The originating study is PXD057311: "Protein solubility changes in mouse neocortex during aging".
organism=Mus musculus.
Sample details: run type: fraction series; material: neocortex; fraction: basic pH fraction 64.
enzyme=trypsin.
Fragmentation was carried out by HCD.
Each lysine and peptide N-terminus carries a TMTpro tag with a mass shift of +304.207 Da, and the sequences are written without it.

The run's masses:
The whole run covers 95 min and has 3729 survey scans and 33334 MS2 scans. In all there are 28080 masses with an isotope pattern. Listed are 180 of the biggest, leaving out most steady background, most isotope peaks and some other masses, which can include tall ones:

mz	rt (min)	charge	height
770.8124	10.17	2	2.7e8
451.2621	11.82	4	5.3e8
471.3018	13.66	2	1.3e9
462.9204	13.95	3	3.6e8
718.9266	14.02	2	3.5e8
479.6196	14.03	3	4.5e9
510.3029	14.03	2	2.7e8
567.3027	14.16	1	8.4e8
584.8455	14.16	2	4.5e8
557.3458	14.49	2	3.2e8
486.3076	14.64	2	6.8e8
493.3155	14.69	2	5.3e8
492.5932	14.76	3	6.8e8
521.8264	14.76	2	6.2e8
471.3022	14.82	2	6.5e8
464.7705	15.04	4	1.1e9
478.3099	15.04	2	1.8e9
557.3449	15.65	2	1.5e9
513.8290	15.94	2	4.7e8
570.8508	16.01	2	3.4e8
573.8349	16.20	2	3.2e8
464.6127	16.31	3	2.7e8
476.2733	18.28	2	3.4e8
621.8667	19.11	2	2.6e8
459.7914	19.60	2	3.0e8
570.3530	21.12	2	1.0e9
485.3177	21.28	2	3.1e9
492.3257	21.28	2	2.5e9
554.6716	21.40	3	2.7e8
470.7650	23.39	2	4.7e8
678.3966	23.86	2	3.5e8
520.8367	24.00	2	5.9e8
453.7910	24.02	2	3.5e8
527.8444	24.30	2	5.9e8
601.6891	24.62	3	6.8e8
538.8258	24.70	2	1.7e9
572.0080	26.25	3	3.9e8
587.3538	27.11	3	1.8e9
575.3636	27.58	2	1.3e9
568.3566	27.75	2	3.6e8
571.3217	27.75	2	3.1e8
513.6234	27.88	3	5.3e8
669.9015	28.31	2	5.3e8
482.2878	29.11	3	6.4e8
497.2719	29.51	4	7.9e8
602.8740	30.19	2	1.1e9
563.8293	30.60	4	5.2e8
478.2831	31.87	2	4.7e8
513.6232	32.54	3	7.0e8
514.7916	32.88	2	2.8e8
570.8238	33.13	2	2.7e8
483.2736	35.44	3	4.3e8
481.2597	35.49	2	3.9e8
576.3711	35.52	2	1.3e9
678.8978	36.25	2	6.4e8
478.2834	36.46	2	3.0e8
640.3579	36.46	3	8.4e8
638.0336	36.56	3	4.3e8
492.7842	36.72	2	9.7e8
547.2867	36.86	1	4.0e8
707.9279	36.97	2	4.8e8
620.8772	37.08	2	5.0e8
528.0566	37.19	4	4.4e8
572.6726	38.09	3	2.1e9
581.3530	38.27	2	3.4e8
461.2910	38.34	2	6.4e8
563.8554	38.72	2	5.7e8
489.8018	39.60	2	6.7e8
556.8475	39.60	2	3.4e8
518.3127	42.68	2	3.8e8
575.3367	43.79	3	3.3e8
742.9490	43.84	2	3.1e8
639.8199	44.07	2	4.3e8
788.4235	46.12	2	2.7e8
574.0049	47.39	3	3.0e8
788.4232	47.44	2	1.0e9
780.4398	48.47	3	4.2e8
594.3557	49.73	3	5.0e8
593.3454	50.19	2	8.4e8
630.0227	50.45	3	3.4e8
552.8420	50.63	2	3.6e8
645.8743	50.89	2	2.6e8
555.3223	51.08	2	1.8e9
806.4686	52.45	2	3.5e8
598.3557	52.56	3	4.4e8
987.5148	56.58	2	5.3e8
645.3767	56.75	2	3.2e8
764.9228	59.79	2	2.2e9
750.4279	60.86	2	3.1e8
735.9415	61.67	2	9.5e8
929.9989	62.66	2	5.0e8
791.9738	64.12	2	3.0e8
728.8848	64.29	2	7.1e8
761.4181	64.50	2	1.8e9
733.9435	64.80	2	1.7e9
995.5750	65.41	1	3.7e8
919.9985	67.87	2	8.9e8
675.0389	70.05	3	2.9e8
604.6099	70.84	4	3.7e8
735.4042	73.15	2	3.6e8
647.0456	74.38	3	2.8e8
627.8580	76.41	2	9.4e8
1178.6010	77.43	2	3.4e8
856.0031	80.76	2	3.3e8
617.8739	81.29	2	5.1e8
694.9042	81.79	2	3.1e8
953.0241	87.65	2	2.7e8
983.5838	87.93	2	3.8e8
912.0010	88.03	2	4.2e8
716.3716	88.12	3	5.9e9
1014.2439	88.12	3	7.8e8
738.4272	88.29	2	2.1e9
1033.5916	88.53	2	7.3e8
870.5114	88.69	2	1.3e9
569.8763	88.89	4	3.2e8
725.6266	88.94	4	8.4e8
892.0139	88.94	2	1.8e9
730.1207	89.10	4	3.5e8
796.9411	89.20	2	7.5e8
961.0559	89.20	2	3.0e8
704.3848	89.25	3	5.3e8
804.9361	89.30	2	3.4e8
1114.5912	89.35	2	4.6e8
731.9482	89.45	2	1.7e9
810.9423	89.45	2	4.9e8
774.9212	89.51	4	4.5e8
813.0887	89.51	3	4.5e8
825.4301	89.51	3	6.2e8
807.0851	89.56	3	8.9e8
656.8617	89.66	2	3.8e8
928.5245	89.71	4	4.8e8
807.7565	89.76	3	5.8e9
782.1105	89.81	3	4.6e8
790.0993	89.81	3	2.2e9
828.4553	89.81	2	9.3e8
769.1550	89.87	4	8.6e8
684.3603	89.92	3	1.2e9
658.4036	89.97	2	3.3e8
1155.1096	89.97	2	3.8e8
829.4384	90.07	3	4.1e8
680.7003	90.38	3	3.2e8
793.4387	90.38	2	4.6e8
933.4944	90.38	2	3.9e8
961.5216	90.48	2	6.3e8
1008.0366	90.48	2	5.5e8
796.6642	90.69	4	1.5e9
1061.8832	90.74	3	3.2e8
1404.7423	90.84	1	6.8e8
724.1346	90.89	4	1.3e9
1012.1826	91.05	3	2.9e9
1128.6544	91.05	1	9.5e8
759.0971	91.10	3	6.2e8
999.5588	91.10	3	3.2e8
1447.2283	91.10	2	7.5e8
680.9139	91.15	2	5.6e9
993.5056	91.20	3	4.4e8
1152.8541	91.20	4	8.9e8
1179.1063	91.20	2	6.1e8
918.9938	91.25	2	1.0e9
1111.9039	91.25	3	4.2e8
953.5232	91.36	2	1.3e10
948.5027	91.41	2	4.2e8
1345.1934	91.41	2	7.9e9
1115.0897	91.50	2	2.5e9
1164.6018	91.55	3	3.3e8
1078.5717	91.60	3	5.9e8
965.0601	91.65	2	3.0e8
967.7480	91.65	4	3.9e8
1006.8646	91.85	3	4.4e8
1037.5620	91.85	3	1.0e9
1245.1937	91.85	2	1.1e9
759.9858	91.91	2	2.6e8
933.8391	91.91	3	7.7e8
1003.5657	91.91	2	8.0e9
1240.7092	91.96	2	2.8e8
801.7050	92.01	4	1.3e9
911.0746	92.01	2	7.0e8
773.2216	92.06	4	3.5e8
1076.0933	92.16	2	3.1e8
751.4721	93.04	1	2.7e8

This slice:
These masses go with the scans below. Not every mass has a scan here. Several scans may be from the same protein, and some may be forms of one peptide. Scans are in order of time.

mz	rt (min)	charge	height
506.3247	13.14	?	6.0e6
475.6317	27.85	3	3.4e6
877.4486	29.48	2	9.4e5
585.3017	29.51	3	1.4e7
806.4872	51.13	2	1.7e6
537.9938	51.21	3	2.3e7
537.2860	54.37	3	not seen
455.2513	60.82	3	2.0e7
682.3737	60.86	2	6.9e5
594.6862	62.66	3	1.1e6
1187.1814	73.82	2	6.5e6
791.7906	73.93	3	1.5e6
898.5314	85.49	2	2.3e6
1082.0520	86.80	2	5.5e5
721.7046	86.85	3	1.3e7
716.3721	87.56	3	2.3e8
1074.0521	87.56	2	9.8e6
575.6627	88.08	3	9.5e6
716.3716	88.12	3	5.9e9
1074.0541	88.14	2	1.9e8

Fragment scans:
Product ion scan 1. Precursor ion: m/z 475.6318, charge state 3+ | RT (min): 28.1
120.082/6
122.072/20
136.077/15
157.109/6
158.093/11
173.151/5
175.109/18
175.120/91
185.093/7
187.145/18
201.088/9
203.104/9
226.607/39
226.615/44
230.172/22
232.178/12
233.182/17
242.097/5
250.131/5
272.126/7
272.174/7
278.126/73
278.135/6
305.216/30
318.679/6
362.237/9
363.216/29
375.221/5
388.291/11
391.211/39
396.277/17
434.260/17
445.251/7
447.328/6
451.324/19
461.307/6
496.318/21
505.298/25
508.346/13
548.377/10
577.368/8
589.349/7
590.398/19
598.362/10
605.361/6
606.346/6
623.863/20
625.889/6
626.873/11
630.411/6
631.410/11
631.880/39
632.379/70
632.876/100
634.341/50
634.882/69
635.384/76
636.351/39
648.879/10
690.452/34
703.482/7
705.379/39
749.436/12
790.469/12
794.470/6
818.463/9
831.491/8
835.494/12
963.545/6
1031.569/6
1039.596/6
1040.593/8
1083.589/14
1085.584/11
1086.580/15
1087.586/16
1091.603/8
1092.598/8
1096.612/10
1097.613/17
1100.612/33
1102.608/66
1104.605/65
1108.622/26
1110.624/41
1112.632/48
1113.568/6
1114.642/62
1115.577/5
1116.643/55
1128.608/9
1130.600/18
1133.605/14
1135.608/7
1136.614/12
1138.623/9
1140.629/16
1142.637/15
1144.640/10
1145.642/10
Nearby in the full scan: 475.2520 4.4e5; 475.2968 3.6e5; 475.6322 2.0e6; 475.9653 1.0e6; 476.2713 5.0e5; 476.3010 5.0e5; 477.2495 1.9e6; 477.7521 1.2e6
Annotated peaks: y1 = 175.12, y4^2 = 396.28, y6^2 = 496.32, b1 = 434.26, b2 = 505.30, b3 = 634.34, b4 = 705.38, b5 = 818.46, b6^2 = 625.89, y1-H2O = 157.11, y1-NH3 = 158.09, y2-NH3 = 590.40, y3-NH3 = 703.48, a3 = 606.35, a5 = 790.47, cleaved tag = 305.22
Possible peptides:
- EAEALKR - high

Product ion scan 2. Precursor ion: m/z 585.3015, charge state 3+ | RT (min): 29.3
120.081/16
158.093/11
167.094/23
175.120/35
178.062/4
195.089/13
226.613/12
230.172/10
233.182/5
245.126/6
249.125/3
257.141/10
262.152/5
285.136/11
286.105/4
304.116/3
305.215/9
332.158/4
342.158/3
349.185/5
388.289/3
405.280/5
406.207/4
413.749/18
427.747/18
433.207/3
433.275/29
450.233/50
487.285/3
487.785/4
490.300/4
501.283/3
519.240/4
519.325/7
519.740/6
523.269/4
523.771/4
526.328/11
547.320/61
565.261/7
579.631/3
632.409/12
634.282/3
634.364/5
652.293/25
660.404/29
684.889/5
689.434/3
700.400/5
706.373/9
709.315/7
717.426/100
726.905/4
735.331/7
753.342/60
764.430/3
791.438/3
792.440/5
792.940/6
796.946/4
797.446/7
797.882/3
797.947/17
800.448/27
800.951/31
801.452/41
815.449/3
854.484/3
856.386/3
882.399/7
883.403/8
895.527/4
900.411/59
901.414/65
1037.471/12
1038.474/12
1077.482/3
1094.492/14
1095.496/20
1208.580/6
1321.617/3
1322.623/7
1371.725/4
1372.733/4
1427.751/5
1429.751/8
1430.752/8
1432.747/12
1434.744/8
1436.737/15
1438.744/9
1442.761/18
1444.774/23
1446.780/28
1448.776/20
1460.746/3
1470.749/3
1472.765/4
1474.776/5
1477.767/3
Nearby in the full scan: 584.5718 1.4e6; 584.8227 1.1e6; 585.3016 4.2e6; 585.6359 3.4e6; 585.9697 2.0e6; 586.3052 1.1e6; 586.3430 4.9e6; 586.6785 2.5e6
Annotated peaks: y1 = 175.12, y2 = 262.15, y3 = 349.19, y4 = 450.23, y5 = 565.26, y6 = 652.29, y7 = 753.34, y8 = 900.41, y9 = 1037.47, y9^2 = 519.24, y10 = 1094.49, y12 = 1321.62, b1 = 433.28, b2 = 547.32, b3 = 660.40, b4 = 717.43, b5 = 854.48, b5^2 = 427.75, b6^2 = 501.28, y1-NH3 = 158.09, y2-NH3 = 245.13, y3-NH3 = 332.16, y4-NH3 = 433.21, y6-H2O = 634.28, y7-H2O = 735.33, y8-H2O = 882.40, b4-NH3 = 700.40, a1 = 405.28, a2 = 519.33, a3 = 632.41, a4 = 689.43, parent-NH3^3 = 579.63, internal-GH-CO = 167.09, internal-GH = 195.09, internal-FT = 249.13, internal-HF-CO = 257.14, internal-HF = 285.14, internal-TSD-H2O = 286.11, internal-TSD = 304.12, internal-GHF = 342.16, F immonium = 120.08, cleaved tag = 305.22, y8-H2O isotope = 883.40, y8 isotope = 901.41, y9 isotope = 1038.47
Possible peptides:
- QNLGHFTSDTSSR - very high

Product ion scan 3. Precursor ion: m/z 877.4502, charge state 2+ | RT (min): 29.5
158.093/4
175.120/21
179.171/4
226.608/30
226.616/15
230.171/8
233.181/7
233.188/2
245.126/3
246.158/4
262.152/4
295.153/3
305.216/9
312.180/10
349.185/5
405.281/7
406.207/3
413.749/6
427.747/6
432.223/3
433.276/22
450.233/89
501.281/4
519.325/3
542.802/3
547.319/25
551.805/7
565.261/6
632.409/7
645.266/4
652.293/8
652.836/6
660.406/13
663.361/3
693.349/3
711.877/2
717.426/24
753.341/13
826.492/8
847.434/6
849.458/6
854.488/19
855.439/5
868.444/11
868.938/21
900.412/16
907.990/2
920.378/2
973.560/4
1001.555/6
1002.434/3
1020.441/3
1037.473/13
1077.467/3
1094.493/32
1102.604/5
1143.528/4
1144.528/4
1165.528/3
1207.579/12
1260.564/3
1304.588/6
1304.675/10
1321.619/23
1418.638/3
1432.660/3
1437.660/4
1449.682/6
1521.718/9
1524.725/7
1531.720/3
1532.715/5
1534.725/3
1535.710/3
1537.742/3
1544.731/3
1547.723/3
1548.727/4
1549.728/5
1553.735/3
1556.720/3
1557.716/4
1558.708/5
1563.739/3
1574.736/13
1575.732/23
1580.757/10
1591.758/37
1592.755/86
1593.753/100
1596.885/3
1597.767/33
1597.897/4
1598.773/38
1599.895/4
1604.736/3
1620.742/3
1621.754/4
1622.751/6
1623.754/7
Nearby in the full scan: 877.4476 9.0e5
The same neutral mass as scan 2, in a different charge state and at about the same time. The peaks in common include that scan's y4, y5, y6, y7, y8, y9, y10 and y12.
Annotated peaks: y1 = 175.12, y2 = 262.15, y3 = 349.19, y4 = 450.23, y5 = 565.26, y6 = 652.29, y7 = 753.34, y8 = 900.41, y9 = 1037.47, y10 = 1094.49, y11 = 1207.58, y12 = 1321.62, b1 = 433.28, b2 = 547.32, b3 = 660.41, b4 = 717.43, b5 = 854.49, b6 = 1001.56, b6^2 = 501.28, b7 = 1102.60, b7^2 = 551.81, b9 = 1304.68, b9^2 = 652.84, y1-NH3 = 158.09, y2-NH3 = 245.13, y4-H2O = 432.22, y9-NH3 = 1020.44, y10-NH3 = 1077.47, y12-NH3 = 1304.59, b7-H2O^2 = 542.80, a1 = 405.28, a2 = 519.33, a3 = 632.41, a5 = 826.49, a6 = 973.56, parent-H2O^2 = 868.44, parent-NH3^2 = 868.94, cleaved tag = 305.22
Possible peptides:
- QNLGHFTSDTSSR - very high

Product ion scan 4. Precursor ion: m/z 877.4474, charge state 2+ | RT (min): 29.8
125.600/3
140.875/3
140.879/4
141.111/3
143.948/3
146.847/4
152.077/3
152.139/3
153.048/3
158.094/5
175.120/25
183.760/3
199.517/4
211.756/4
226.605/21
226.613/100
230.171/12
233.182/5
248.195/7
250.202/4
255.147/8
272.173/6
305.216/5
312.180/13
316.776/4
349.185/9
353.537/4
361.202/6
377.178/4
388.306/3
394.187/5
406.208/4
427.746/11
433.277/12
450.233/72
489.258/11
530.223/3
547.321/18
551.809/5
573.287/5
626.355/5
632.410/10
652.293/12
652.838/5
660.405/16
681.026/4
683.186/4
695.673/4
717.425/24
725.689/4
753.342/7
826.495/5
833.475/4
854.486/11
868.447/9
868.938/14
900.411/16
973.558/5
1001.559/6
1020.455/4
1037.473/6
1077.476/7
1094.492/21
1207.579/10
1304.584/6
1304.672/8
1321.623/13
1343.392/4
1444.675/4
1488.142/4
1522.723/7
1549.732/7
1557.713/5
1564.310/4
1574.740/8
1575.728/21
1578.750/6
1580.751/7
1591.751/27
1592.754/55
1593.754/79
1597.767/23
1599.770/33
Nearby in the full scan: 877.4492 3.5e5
The same neutral mass as scan 2, in a different charge state and at about the same time. The peaks in common include that scan's y3, y4, y6, y7, y8, y9, y10 and y12.
Annotated peaks: y1 = 175.12, y3 = 349.19, y4 = 450.23, y6 = 652.29, y7 = 753.34, y7^2 = 377.18, y8 = 900.41, y9 = 1037.47, y10 = 1094.49, y11 = 1207.58, y12 = 1321.62, b1 = 433.28, b2 = 547.32, b3 = 660.41, b4 = 717.43, b5 = 854.49, b6 = 1001.56, b7^2 = 551.81, b9 = 1304.67, b9^2 = 652.84, y1-NH3 = 158.09, y9-NH3 = 1020.46, y10-NH3 = 1077.48, y12-NH3 = 1304.58, a3 = 632.41, a5 = 826.50, a6 = 973.56, parent-H2O^2 = 868.45, parent-NH3^2 = 868.94, cleaved tag = 305.22
Possible peptides:
- QNLGHFTSDTSSR - very high

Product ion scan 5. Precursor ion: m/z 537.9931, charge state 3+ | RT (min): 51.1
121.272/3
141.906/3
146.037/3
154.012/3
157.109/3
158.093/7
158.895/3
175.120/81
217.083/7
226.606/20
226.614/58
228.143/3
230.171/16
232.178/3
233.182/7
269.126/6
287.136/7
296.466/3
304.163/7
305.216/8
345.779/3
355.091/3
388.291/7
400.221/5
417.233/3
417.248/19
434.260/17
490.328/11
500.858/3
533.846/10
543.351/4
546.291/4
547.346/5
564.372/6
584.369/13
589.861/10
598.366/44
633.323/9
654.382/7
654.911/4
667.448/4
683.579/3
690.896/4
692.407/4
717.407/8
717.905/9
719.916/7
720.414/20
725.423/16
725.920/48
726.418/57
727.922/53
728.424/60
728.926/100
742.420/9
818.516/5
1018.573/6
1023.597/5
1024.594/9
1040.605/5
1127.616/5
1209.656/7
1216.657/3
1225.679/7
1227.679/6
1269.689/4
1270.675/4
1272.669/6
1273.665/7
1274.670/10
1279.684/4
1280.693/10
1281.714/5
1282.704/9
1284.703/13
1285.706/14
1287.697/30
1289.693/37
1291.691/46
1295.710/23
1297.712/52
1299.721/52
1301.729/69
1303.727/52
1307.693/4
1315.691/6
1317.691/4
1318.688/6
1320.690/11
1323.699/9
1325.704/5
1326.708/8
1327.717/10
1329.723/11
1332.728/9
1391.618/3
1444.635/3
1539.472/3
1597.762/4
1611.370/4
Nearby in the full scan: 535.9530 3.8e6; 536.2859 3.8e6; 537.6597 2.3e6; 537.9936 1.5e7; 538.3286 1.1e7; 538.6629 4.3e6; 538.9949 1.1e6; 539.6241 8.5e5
Annotated peaks: y1 = 175.12, y2 = 304.16, y3 = 417.25, y4 = 546.29, y5 = 633.32, y7^2 = 589.86, b1 = 434.26, b2 = 547.35, b3^2 = 490.33, b4^2 = 533.85, b5^2 = 598.37, b6^2 = 654.91, y1-H2O = 157.11, y1-NH3 = 158.09, y2-NH3 = 287.14, y3-NH3 = 400.22, cleaved tag = 305.22
Possible peptides:
- ELKSEIER - very high

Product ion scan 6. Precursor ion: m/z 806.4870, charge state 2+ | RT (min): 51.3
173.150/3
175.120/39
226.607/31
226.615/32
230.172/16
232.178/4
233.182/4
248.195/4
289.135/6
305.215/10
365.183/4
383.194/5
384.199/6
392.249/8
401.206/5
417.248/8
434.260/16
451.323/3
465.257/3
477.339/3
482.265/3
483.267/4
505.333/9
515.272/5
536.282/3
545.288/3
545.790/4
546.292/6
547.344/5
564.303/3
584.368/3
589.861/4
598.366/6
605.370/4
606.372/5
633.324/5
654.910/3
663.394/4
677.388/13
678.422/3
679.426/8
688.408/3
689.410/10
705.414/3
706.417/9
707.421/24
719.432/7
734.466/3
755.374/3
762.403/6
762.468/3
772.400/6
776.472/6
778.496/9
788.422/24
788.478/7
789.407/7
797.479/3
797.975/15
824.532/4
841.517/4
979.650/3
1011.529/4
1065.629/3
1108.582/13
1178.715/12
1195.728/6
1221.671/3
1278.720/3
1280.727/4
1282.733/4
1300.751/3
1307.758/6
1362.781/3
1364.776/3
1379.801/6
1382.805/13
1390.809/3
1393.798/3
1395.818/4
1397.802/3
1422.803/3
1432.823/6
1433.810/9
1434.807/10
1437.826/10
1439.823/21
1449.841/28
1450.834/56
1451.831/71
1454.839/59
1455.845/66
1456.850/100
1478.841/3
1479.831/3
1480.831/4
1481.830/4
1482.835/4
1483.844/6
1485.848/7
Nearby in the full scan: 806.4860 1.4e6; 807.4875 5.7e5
Same neutral mass as scan 5, in a different charge state and at about the same time. Recurring here: scan 5's b2, b5^2, b6^2, y1, y3, y4, y5 and y7^2.
Annotated peaks: y1 = 175.12, y3 = 417.25, y4 = 546.29, y5 = 633.32, y6 = 1065.63, y7 = 1178.72, y7^2 = 589.86, b1 = 434.26, b2 = 547.34, b3 = 979.65, b5 = 1195.73, b5^2 = 598.37, b6^2 = 654.91, b7^2 = 719.43, parent-H2O^2 = 797.48, parent-NH3^2 = 797.98, cleaved tag = 305.22
Possible peptides:
- ELKSEIER - high

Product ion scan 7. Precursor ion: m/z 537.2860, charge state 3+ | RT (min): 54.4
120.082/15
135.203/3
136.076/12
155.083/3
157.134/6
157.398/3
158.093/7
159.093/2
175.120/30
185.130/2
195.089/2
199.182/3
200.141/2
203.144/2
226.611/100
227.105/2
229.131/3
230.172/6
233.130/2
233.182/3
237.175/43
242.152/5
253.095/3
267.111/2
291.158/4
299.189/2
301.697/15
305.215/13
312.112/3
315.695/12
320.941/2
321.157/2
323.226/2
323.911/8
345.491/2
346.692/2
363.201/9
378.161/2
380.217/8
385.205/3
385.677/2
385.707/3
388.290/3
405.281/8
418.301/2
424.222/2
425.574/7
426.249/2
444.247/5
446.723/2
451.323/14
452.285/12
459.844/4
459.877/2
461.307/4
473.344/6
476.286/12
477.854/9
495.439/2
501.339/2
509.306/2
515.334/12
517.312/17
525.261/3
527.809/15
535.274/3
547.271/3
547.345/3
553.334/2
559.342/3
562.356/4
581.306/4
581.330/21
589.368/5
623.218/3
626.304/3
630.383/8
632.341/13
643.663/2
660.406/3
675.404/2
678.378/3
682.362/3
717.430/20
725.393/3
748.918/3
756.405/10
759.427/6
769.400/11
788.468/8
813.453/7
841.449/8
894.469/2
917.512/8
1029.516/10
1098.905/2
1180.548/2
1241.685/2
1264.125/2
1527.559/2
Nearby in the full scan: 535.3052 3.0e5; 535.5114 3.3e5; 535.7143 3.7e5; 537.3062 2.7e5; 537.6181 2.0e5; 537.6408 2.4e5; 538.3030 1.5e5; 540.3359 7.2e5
Annotated peaks: y1 = 175.12, y5 = 517.31, y6 = 632.34, y7 = 769.40, y7^2 = 385.21, y9 = 1029.52, b1 = 452.29, b2 = 581.33, b3 = 678.38, b4 = 841.45, b6^2 = 547.27, b8^2 = 626.30, y1-NH3 = 158.09, y2-NH3 = 229.13, a2 = 553.33, a4 = 813.45, F immonium = 120.08, Y immonium = 136.08, cleaved tag = 305.22
Possible peptides:
- FEPYHDSALAR - very high

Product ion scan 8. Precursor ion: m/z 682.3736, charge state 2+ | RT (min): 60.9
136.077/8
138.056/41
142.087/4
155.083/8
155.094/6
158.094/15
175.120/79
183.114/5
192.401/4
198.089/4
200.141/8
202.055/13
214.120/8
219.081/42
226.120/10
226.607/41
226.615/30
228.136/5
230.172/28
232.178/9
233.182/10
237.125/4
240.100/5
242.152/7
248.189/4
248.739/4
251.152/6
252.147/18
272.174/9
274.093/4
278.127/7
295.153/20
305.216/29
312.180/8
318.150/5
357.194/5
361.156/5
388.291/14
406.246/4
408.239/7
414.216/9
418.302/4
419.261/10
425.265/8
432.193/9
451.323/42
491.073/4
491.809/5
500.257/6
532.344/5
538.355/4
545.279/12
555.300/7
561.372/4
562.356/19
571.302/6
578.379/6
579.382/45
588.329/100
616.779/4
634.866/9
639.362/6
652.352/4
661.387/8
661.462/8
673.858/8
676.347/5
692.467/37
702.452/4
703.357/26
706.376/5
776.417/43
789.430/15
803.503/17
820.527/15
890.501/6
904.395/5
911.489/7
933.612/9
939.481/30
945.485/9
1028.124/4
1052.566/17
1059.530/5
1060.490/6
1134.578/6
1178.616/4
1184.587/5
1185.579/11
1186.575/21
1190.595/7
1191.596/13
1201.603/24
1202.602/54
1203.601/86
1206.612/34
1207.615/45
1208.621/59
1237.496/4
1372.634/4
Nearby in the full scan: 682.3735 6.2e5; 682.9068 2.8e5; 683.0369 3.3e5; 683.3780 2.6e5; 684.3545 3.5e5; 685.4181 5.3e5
Annotated peaks: y1 = 175.12, y2 = 312.18, y3 = 425.27, y4 = 588.33, y5 = 703.36, y7 = 945.49, b1 = 419.26, b2 = 532.34, b3 = 661.39, b4 = 776.42, b5 = 939.48, b6 = 1052.57, y1-NH3 = 158.09, y2-NH3 = 295.15, y3-NH3 = 408.24, y4-NH3 = 571.30, a5 = 911.49, parent-NH3^2 = 673.86, internal-YIH = 414.22, Y immonium = 136.08, cleaved tag = 305.22
Possible peptides:
- NIEDYIHR - very high

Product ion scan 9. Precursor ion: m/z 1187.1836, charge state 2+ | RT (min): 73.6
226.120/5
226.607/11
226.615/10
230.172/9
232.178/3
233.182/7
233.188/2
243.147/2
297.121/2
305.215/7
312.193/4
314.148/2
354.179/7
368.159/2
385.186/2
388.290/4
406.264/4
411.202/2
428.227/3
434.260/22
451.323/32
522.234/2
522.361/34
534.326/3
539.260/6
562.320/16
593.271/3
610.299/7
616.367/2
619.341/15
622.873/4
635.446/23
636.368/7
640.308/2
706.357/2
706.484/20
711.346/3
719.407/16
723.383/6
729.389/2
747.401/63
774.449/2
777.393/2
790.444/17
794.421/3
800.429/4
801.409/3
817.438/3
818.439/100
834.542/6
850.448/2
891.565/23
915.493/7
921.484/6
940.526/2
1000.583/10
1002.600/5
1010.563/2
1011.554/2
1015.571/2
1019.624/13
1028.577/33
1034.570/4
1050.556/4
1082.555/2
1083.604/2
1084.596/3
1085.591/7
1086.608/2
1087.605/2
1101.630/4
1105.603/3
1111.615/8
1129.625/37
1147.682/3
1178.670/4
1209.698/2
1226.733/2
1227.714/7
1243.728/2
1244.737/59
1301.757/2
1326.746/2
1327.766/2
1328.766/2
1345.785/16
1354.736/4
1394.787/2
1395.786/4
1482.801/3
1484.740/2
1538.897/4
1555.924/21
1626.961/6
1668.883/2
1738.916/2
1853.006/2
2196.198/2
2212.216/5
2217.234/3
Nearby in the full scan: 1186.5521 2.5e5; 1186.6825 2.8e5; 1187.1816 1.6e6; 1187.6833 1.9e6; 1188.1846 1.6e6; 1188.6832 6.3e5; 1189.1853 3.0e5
Annotated peaks: y1 = 451.32, y2 = 522.36, y3 = 635.45, y4 = 706.48, y5 = 834.54, y6 = 891.57, y7 = 1019.62, y8 = 1147.68, y9 = 1244.74, y9^2 = 622.87, y10 = 1345.79, y12 = 1555.92, y13 = 1626.96, b1 = 434.26, b2 = 562.32, b3 = 619.34, b4 = 747.40, b5 = 818.44, b6 = 915.49, b7 = 1028.58, b8 = 1129.63, b10 = 1354.74, b11 = 1482.80, b14 = 1738.92, y7-NH3 = 1002.60, y9-NH3 = 1227.71, y10-H2O = 1327.77, y10-NH3 = 1328.77, y12-NH3 = 1538.90, b4-H2O = 729.39, b5-H2O = 800.43, b5-NH3 = 801.41, b7-H2O = 1010.56, b7-NH3 = 1011.55, b8-H2O = 1111.62, a1 = 406.26, a2 = 534.33, a4 = 719.41, a5 = 790.44, a7 = 1000.58, a8 = 1101.63, a10 = 1326.75, parent-NH3^2 = 1178.67, internal-PQ = 226.12, internal-PIT = 312.19, internal-QGQ = 314.15, internal-PQQ = 354.18, internal-QGQA = 385.19, internal-PQQG = 411.20, internal-PQQGQ = 539.26, internal-PQQGQA = 610.30, cleaved tag = 305.22
Possible peptides:
- EQGQAPITPQQGQALAK - very high

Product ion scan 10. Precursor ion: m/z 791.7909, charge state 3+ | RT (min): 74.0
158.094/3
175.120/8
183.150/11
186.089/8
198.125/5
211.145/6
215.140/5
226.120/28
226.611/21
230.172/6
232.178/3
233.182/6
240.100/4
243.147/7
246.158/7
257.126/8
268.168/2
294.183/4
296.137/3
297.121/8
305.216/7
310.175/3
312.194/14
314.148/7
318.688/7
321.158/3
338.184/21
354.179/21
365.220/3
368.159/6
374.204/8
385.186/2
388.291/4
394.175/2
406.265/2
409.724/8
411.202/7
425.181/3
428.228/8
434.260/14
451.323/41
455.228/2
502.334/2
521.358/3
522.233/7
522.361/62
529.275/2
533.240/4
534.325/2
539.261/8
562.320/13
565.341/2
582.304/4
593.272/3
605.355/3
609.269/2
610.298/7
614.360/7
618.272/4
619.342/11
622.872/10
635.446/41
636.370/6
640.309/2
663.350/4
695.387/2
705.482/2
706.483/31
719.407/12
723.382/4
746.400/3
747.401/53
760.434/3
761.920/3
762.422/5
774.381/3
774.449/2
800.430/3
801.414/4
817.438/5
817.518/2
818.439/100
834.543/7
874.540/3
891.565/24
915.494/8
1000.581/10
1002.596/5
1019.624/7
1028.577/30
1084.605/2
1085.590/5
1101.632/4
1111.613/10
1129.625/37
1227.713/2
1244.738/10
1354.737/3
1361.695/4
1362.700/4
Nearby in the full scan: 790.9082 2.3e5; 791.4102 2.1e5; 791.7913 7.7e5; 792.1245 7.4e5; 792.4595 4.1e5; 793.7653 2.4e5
The same neutral mass as scan 9, in a different charge state and at about the same time. Recurring here: scan 9's y2, y3, y4, y5, y6, y7, y9 and y9^2.
Annotated peaks: y1 = 451.32, y2 = 522.36, y3 = 635.45, y4 = 706.48, y5 = 834.54, y6 = 891.57, y7 = 1019.62, y9 = 1244.74, y9^2 = 622.87, b1 = 434.26, b2 = 562.32, b3 = 619.34, b4 = 747.40, b5 = 818.44, b6 = 915.49, b7 = 1028.58, b8 = 1129.63, b10 = 1354.74, y5-NH3 = 817.52, y6-NH3 = 874.54, y7-NH3 = 1002.60, y9-NH3 = 1227.71, y9-NH3^2 = 614.36, b5-H2O = 800.43, b5-NH3 = 801.41, b8-H2O = 1111.61, a1 = 406.27, a2 = 534.33, a4 = 719.41, a7 = 1000.58, a8 = 1101.63, internal-QG-CO = 158.09, internal-PI-CO = 183.15, internal-QG = 186.09, internal-PQ-CO = 198.13, internal-PI = 211.15, internal-IT = 215.14, internal-PQ = 226.12, internal-QQ = 257.13, internal-PIT-H2O = 294.18, internal-PIT = 312.19, internal-QGQ = 314.15, internal-PQQ = 354.18, internal-QGQA = 385.19, internal-PQQG = 411.20, internal-TPQQ = 455.23, internal-PQQGQ = 539.26, internal-PQQGQA = 610.30, cleaved tag = 305.22
Possible peptides:
- EQGQAPITPQQGQALAK - very high

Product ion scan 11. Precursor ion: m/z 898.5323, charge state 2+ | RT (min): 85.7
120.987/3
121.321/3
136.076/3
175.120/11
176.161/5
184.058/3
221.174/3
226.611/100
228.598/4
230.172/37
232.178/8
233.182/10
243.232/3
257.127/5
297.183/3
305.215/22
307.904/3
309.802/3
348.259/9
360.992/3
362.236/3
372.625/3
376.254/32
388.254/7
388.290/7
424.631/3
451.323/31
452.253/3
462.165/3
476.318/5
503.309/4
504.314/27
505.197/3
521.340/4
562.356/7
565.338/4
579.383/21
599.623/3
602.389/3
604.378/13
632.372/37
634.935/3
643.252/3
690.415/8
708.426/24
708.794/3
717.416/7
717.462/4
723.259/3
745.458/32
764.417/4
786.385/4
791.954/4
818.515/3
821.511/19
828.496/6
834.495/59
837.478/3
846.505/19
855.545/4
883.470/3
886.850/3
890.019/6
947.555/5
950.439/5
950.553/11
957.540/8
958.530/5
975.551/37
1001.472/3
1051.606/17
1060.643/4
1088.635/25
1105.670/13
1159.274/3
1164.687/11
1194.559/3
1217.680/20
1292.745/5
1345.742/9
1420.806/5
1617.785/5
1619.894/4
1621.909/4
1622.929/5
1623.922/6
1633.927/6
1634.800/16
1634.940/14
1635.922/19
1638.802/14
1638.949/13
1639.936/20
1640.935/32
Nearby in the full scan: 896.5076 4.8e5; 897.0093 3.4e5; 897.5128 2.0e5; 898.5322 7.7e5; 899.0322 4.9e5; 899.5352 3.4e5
Annotated peaks: y1 = 451.32, y2 = 579.38, y3 = 708.43, y4 = 821.51, y5 = 950.55, y6 = 1051.61, y7 = 1164.69, y8 = 1292.75, y9 = 1420.81, b1 = 376.25, b2 = 504.31, b3 = 632.37, b4 = 745.46, b5 = 846.51, b6 = 975.55, b7 = 1088.64, b8 = 1217.68, b9 = 1345.74, y2-NH3 = 562.36, y3-H2O = 690.42, b5-H2O = 828.50, b6-H2O = 957.54, b6-NH3 = 958.53, a1 = 348.26, a2 = 476.32, a3 = 604.38, a4 = 717.46, a5 = 818.52, a6 = 947.56, a7 = 1060.64, parent-NH3^2 = 890.02, internal-QQ = 257.13, cleaved tag = 305.22
Possible peptides:
- AQQLTELEQK - very high

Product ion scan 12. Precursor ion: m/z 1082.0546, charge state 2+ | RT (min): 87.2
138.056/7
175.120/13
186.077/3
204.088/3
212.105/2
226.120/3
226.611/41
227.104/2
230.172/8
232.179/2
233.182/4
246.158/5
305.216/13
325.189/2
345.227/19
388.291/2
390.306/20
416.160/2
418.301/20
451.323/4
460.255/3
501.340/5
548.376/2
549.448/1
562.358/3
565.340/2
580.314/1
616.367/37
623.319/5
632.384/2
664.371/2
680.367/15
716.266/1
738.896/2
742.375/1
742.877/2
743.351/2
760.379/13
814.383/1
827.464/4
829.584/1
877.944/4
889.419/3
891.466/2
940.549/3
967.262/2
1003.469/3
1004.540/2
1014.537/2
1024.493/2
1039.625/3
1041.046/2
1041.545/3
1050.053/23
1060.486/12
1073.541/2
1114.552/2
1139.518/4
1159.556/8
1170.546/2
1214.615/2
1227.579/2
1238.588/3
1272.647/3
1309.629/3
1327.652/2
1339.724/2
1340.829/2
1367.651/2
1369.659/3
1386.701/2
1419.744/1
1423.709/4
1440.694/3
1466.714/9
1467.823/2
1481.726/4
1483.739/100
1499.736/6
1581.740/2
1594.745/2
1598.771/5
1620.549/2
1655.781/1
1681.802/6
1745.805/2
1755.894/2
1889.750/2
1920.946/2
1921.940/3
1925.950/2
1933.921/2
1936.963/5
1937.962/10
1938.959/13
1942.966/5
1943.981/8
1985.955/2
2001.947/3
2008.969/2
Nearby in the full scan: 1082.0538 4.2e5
Annotated peaks: y1 = 175.12, y2 = 246.16, y3 = 345.23, y4 = 460.26, y5 = 623.32, y6 = 760.38, y7 = 889.42, y8 = 1003.47, y9 = 1060.49, y10 = 1159.56, y11 = 1272.65, y12 = 1386.70, y13 = 1483.74, y13^2 = 742.38, y14 = 1598.77, y15 = 1745.81, b1 = 418.30, b2 = 565.34, b3 = 680.37, b5 = 891.47, b6 = 1004.54, y6-NH3 = 743.35, y12-NH3 = 1369.66, y13-NH3 = 1466.71, y14-NH3 = 1581.74, y15-CH4SO = 1681.80, b2-CH4SO = 501.34, b3-CH4SO = 616.37, b5-CH4SO = 827.46, b6-CH4SO = 940.55, b7-CH4SO = 1039.63, b10-CH4SO = 1339.72, a1 = 390.31, parent-CH4SO^2 = 1050.05, parent-NH3^2 = 1073.54, internal-PN = 212.11, internal-PNI = 325.19, internal-HYD = 416.16, cleaved tag = 305.22, y13^2 isotope = 742.88
Possible peptides:
- IM[Oxidation]DPNIVGNEHYDVAR - very high

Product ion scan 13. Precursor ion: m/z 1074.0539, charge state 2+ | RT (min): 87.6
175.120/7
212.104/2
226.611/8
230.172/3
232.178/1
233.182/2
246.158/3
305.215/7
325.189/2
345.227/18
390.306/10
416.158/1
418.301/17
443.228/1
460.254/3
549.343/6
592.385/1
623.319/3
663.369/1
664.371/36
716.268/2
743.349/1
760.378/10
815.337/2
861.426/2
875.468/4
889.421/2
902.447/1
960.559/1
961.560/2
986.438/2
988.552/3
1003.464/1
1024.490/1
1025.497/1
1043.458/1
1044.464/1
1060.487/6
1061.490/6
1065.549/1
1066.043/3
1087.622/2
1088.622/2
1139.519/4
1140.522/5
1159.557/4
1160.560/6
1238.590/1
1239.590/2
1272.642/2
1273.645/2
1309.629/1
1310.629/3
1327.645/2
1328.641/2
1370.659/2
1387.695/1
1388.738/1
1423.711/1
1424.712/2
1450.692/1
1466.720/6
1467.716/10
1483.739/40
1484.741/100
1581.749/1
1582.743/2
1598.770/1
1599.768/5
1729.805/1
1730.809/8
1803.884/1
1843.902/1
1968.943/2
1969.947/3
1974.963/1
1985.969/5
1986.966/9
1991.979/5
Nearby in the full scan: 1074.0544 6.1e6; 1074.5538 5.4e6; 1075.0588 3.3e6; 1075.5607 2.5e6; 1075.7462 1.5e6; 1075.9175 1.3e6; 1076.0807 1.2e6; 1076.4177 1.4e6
Against scan 12, this peptide measures about 16.00 Da lighter. The peaks in common include scan 12's y6, y7, y8, y9, y10, y11, y13 and y14. Shifted by that mass: that scan's b2 to 549.34, b3 to 664.37, b5 to 875.47, b6 to 988.55, y15 to 1729.81.
Annotated peaks: y1 = 175.12, y2 = 246.16, y3 = 345.23, y4 = 460.25, y5 = 623.32, y6 = 760.38, y7 = 889.42, y8 = 1003.46, y9 = 1060.49, y10 = 1159.56, y11 = 1272.64, y13 = 1483.74, y14 = 1598.77, y15 = 1729.81, b1 = 418.30, b2 = 549.34, b3 = 664.37, b5 = 875.47, b6 = 988.55, b7 = 1087.62, y4-NH3 = 443.23, y6-NH3 = 743.35, y8-NH3 = 986.44, y9-NH3 = 1043.46, y13-NH3 = 1466.72, y14-NH3 = 1581.75, a1 = 390.31, a6 = 960.56, parent-NH3^2 = 1065.55, internal-PN = 212.10, internal-PNI = 325.19, internal-HYD = 416.16, cleaved tag = 305.22, y9-NH3 isotope = 1044.46, y9 isotope = 1061.49, parent-NH3^2 isotope = 1066.04, b7 isotope = 1088.62, y11 isotope = 1273.65, y13-NH3 isotope = 1467.72, y14-NH3 isotope = 1582.74
Possible peptides:
- IMDPNIVGNEHYDVAR - very high

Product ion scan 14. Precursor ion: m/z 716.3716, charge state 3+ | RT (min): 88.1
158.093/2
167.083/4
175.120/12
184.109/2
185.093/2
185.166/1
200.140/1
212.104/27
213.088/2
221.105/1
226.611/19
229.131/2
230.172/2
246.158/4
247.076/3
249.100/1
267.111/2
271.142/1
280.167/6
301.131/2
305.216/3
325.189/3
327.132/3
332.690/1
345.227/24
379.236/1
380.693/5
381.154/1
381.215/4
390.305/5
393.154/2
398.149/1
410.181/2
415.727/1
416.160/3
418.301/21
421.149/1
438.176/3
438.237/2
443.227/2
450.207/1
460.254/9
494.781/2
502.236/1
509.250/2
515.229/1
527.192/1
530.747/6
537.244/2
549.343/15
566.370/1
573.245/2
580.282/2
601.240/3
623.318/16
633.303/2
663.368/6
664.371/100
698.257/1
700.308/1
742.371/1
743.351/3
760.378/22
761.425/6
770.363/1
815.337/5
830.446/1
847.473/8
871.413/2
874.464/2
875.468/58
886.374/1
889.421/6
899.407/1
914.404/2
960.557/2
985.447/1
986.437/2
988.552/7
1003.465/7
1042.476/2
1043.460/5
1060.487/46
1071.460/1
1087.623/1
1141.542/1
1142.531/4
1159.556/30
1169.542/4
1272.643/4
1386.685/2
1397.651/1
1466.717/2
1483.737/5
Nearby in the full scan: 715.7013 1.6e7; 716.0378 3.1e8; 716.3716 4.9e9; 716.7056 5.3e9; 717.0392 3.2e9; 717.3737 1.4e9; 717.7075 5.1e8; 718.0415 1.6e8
Same neutral mass as scan 13, at another charge and at about the same time. Recurring here: that scan's y5, y6, y7, y8, y9, y10, y11 and y13.
Annotated peaks: y1 = 175.12, y2 = 246.16, y3 = 345.23, y4 = 460.25, y5 = 623.32, y6 = 760.38, y6^2 = 380.69, y7 = 889.42, y8 = 1003.47, y8^2 = 502.24, y9 = 1060.49, y9^2 = 530.75, y10 = 1159.56, y10^2 = 580.28, y11 = 1272.64, y12 = 1386.69, y13 = 1483.74, y13^2 = 742.37, b1 = 418.30, b2 = 549.34, b3 = 664.37, b4 = 761.43, b5 = 875.47, b6 = 988.55, b7 = 1087.62, y1-NH3 = 158.09, y2-NH3 = 229.13, y4-NH3 = 443.23, y6-NH3 = 743.35, y7-H2O = 871.41, y8-H2O = 985.45, y8-NH3 = 986.44, y9-H2O = 1042.48, y9-NH3 = 1043.46, y10-H2O = 1141.54, y10-NH3 = 1142.53, y13-NH3 = 1466.72, a1 = 390.31, a5 = 847.47, a6 = 960.56, internal-PN-CO = 184.11, internal-DP-CO = 185.09, internal-PN = 212.10, internal-DP = 213.09, internal-MD = 247.08, internal-EH-H2O = 249.10, internal-EH = 267.11, internal-VGN = 271.14, internal-HY = 301.13, internal-PNI = 325.19, internal-DPN = 327.13, internal-NEH = 381.15, internal-HYD = 416.16, internal-GNEH = 438.18, internal-HYDV = 515.23, cleaved tag = 305.22
Possible peptides:
- IMDPNIVGNEHYDVAR - very high

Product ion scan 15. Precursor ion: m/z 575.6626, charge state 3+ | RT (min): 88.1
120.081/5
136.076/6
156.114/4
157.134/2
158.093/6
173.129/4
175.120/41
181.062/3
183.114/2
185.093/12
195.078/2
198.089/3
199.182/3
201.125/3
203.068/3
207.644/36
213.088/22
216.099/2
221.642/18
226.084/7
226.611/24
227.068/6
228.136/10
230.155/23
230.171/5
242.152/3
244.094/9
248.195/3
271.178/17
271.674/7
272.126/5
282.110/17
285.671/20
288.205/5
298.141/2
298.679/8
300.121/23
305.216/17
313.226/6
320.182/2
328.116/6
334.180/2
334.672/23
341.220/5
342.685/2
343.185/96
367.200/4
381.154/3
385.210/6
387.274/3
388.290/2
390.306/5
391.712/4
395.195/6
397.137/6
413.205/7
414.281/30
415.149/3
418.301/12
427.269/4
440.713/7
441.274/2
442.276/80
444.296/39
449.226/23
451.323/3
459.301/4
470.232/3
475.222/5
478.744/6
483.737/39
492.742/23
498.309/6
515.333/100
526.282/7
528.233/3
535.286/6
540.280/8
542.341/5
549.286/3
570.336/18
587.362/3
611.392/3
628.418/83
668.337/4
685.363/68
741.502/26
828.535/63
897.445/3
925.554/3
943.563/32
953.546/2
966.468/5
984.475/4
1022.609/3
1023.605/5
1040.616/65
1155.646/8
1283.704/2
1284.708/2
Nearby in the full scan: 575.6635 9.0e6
Annotated peaks: y1 = 175.12, y2 = 288.21, y3 = 387.27, y4 = 444.30, y5 = 515.33, y6 = 628.42, y7 = 741.50, y8 = 828.54, y9 = 943.56, y10 = 1040.62, y11 = 1155.65, y12 = 1283.70, b1 = 442.28, b1^2 = 221.64, b2 = 570.34, b2^2 = 285.67, b3 = 685.36, b3^2 = 343.19, b4^2 = 391.71, b5 = 897.45, b5^2 = 449.23, b6 = 984.48, b6^2 = 492.74, b7^2 = 549.29, y1-NH3 = 158.09, y2-NH3 = 271.18, y4-NH3 = 427.27, y5-NH3 = 498.31, y6-NH3 = 611.39, y9-H2O = 925.55, y10-H2O = 1022.61, b3-NH3 = 668.34, b3-H2O^2 = 334.18, b3-NH3^2 = 334.67, b5-NH3^2 = 440.71, b6-H2O = 966.47, b6-H2O^2 = 483.74, b7-H2O^2 = 540.28, a1 = 414.28, a2 = 542.34, internal-SL-CO = 173.13, internal-SL-H2O = 183.11, internal-DP-CO = 185.09, internal-SL = 201.13, internal-DS = 203.07, internal-DP = 213.09, internal-QD-CO = 216.10, internal-AGV = 228.14, internal-IAG = 242.15, internal-QD = 244.09, internal-PDS-H2O = 282.11, internal-PDS = 300.12, internal-DPD = 328.12, internal-IAGV = 341.22, internal-PDSL = 413.21, internal-DPDS = 415.15, cleaved tag = 305.22, y12 isotope = 1284.71
Possible peptides:
- HQDPDSLIAGVIR - very high

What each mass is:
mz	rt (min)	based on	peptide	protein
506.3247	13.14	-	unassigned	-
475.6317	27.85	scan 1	EAEALKR	Ddx23
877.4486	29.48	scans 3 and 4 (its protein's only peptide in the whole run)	QNLGHFTSDTSSR	Tmeff1 (rests on one peptide)
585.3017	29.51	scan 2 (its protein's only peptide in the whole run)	QNLGHFTSDTSSR	Tmeff1 (rests on one peptide)
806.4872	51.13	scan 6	ELKSEIER	Luzp1
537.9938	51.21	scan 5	ELKSEIER	Luzp1
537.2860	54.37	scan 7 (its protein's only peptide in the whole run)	FEPYHDSALAR	Pik3cg (rests on one peptide)
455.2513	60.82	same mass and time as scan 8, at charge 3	NIEDYIHR	Ddx23
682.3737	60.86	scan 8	NIEDYIHR	Ddx23
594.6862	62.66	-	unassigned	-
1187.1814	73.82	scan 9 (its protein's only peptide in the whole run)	EQGQAPITPQQGQALAK	Rhog (rests on one peptide)
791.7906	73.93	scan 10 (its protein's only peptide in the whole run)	EQGQAPITPQQGQALAK	Rhog (rests on one peptide)
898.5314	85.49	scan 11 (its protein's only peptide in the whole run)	AQQLTELEQK	Luzp2 (rests on one peptide)
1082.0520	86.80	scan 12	IM[Oxidation]DPNIVGNEHYDVAR	Atp5f1b
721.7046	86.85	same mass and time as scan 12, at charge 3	IM[Oxidation]DPNIVGNEHYDVAR	Atp5f1b
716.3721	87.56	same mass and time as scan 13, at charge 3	IMDPNIVGNEHYDVAR	Atp5f1b
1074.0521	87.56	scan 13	IMDPNIVGNEHYDVAR	Atp5f1b
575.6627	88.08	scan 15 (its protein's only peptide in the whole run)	HQDPDSLIAGVIR	Tbc1d17 (rests on one peptide)
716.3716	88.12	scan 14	IMDPNIVGNEHYDVAR	Atp5f1b
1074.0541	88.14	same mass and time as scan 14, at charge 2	IMDPNIVGNEHYDVAR	Atp5f1b

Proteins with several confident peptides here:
- Scans 1 and 8: 2 peptides of Probable ATP-dependent RNA helicase DDX23 (Ddx23, D3Z0M9). These scans cover residues 169-175 and 743-750 of its 819 residues.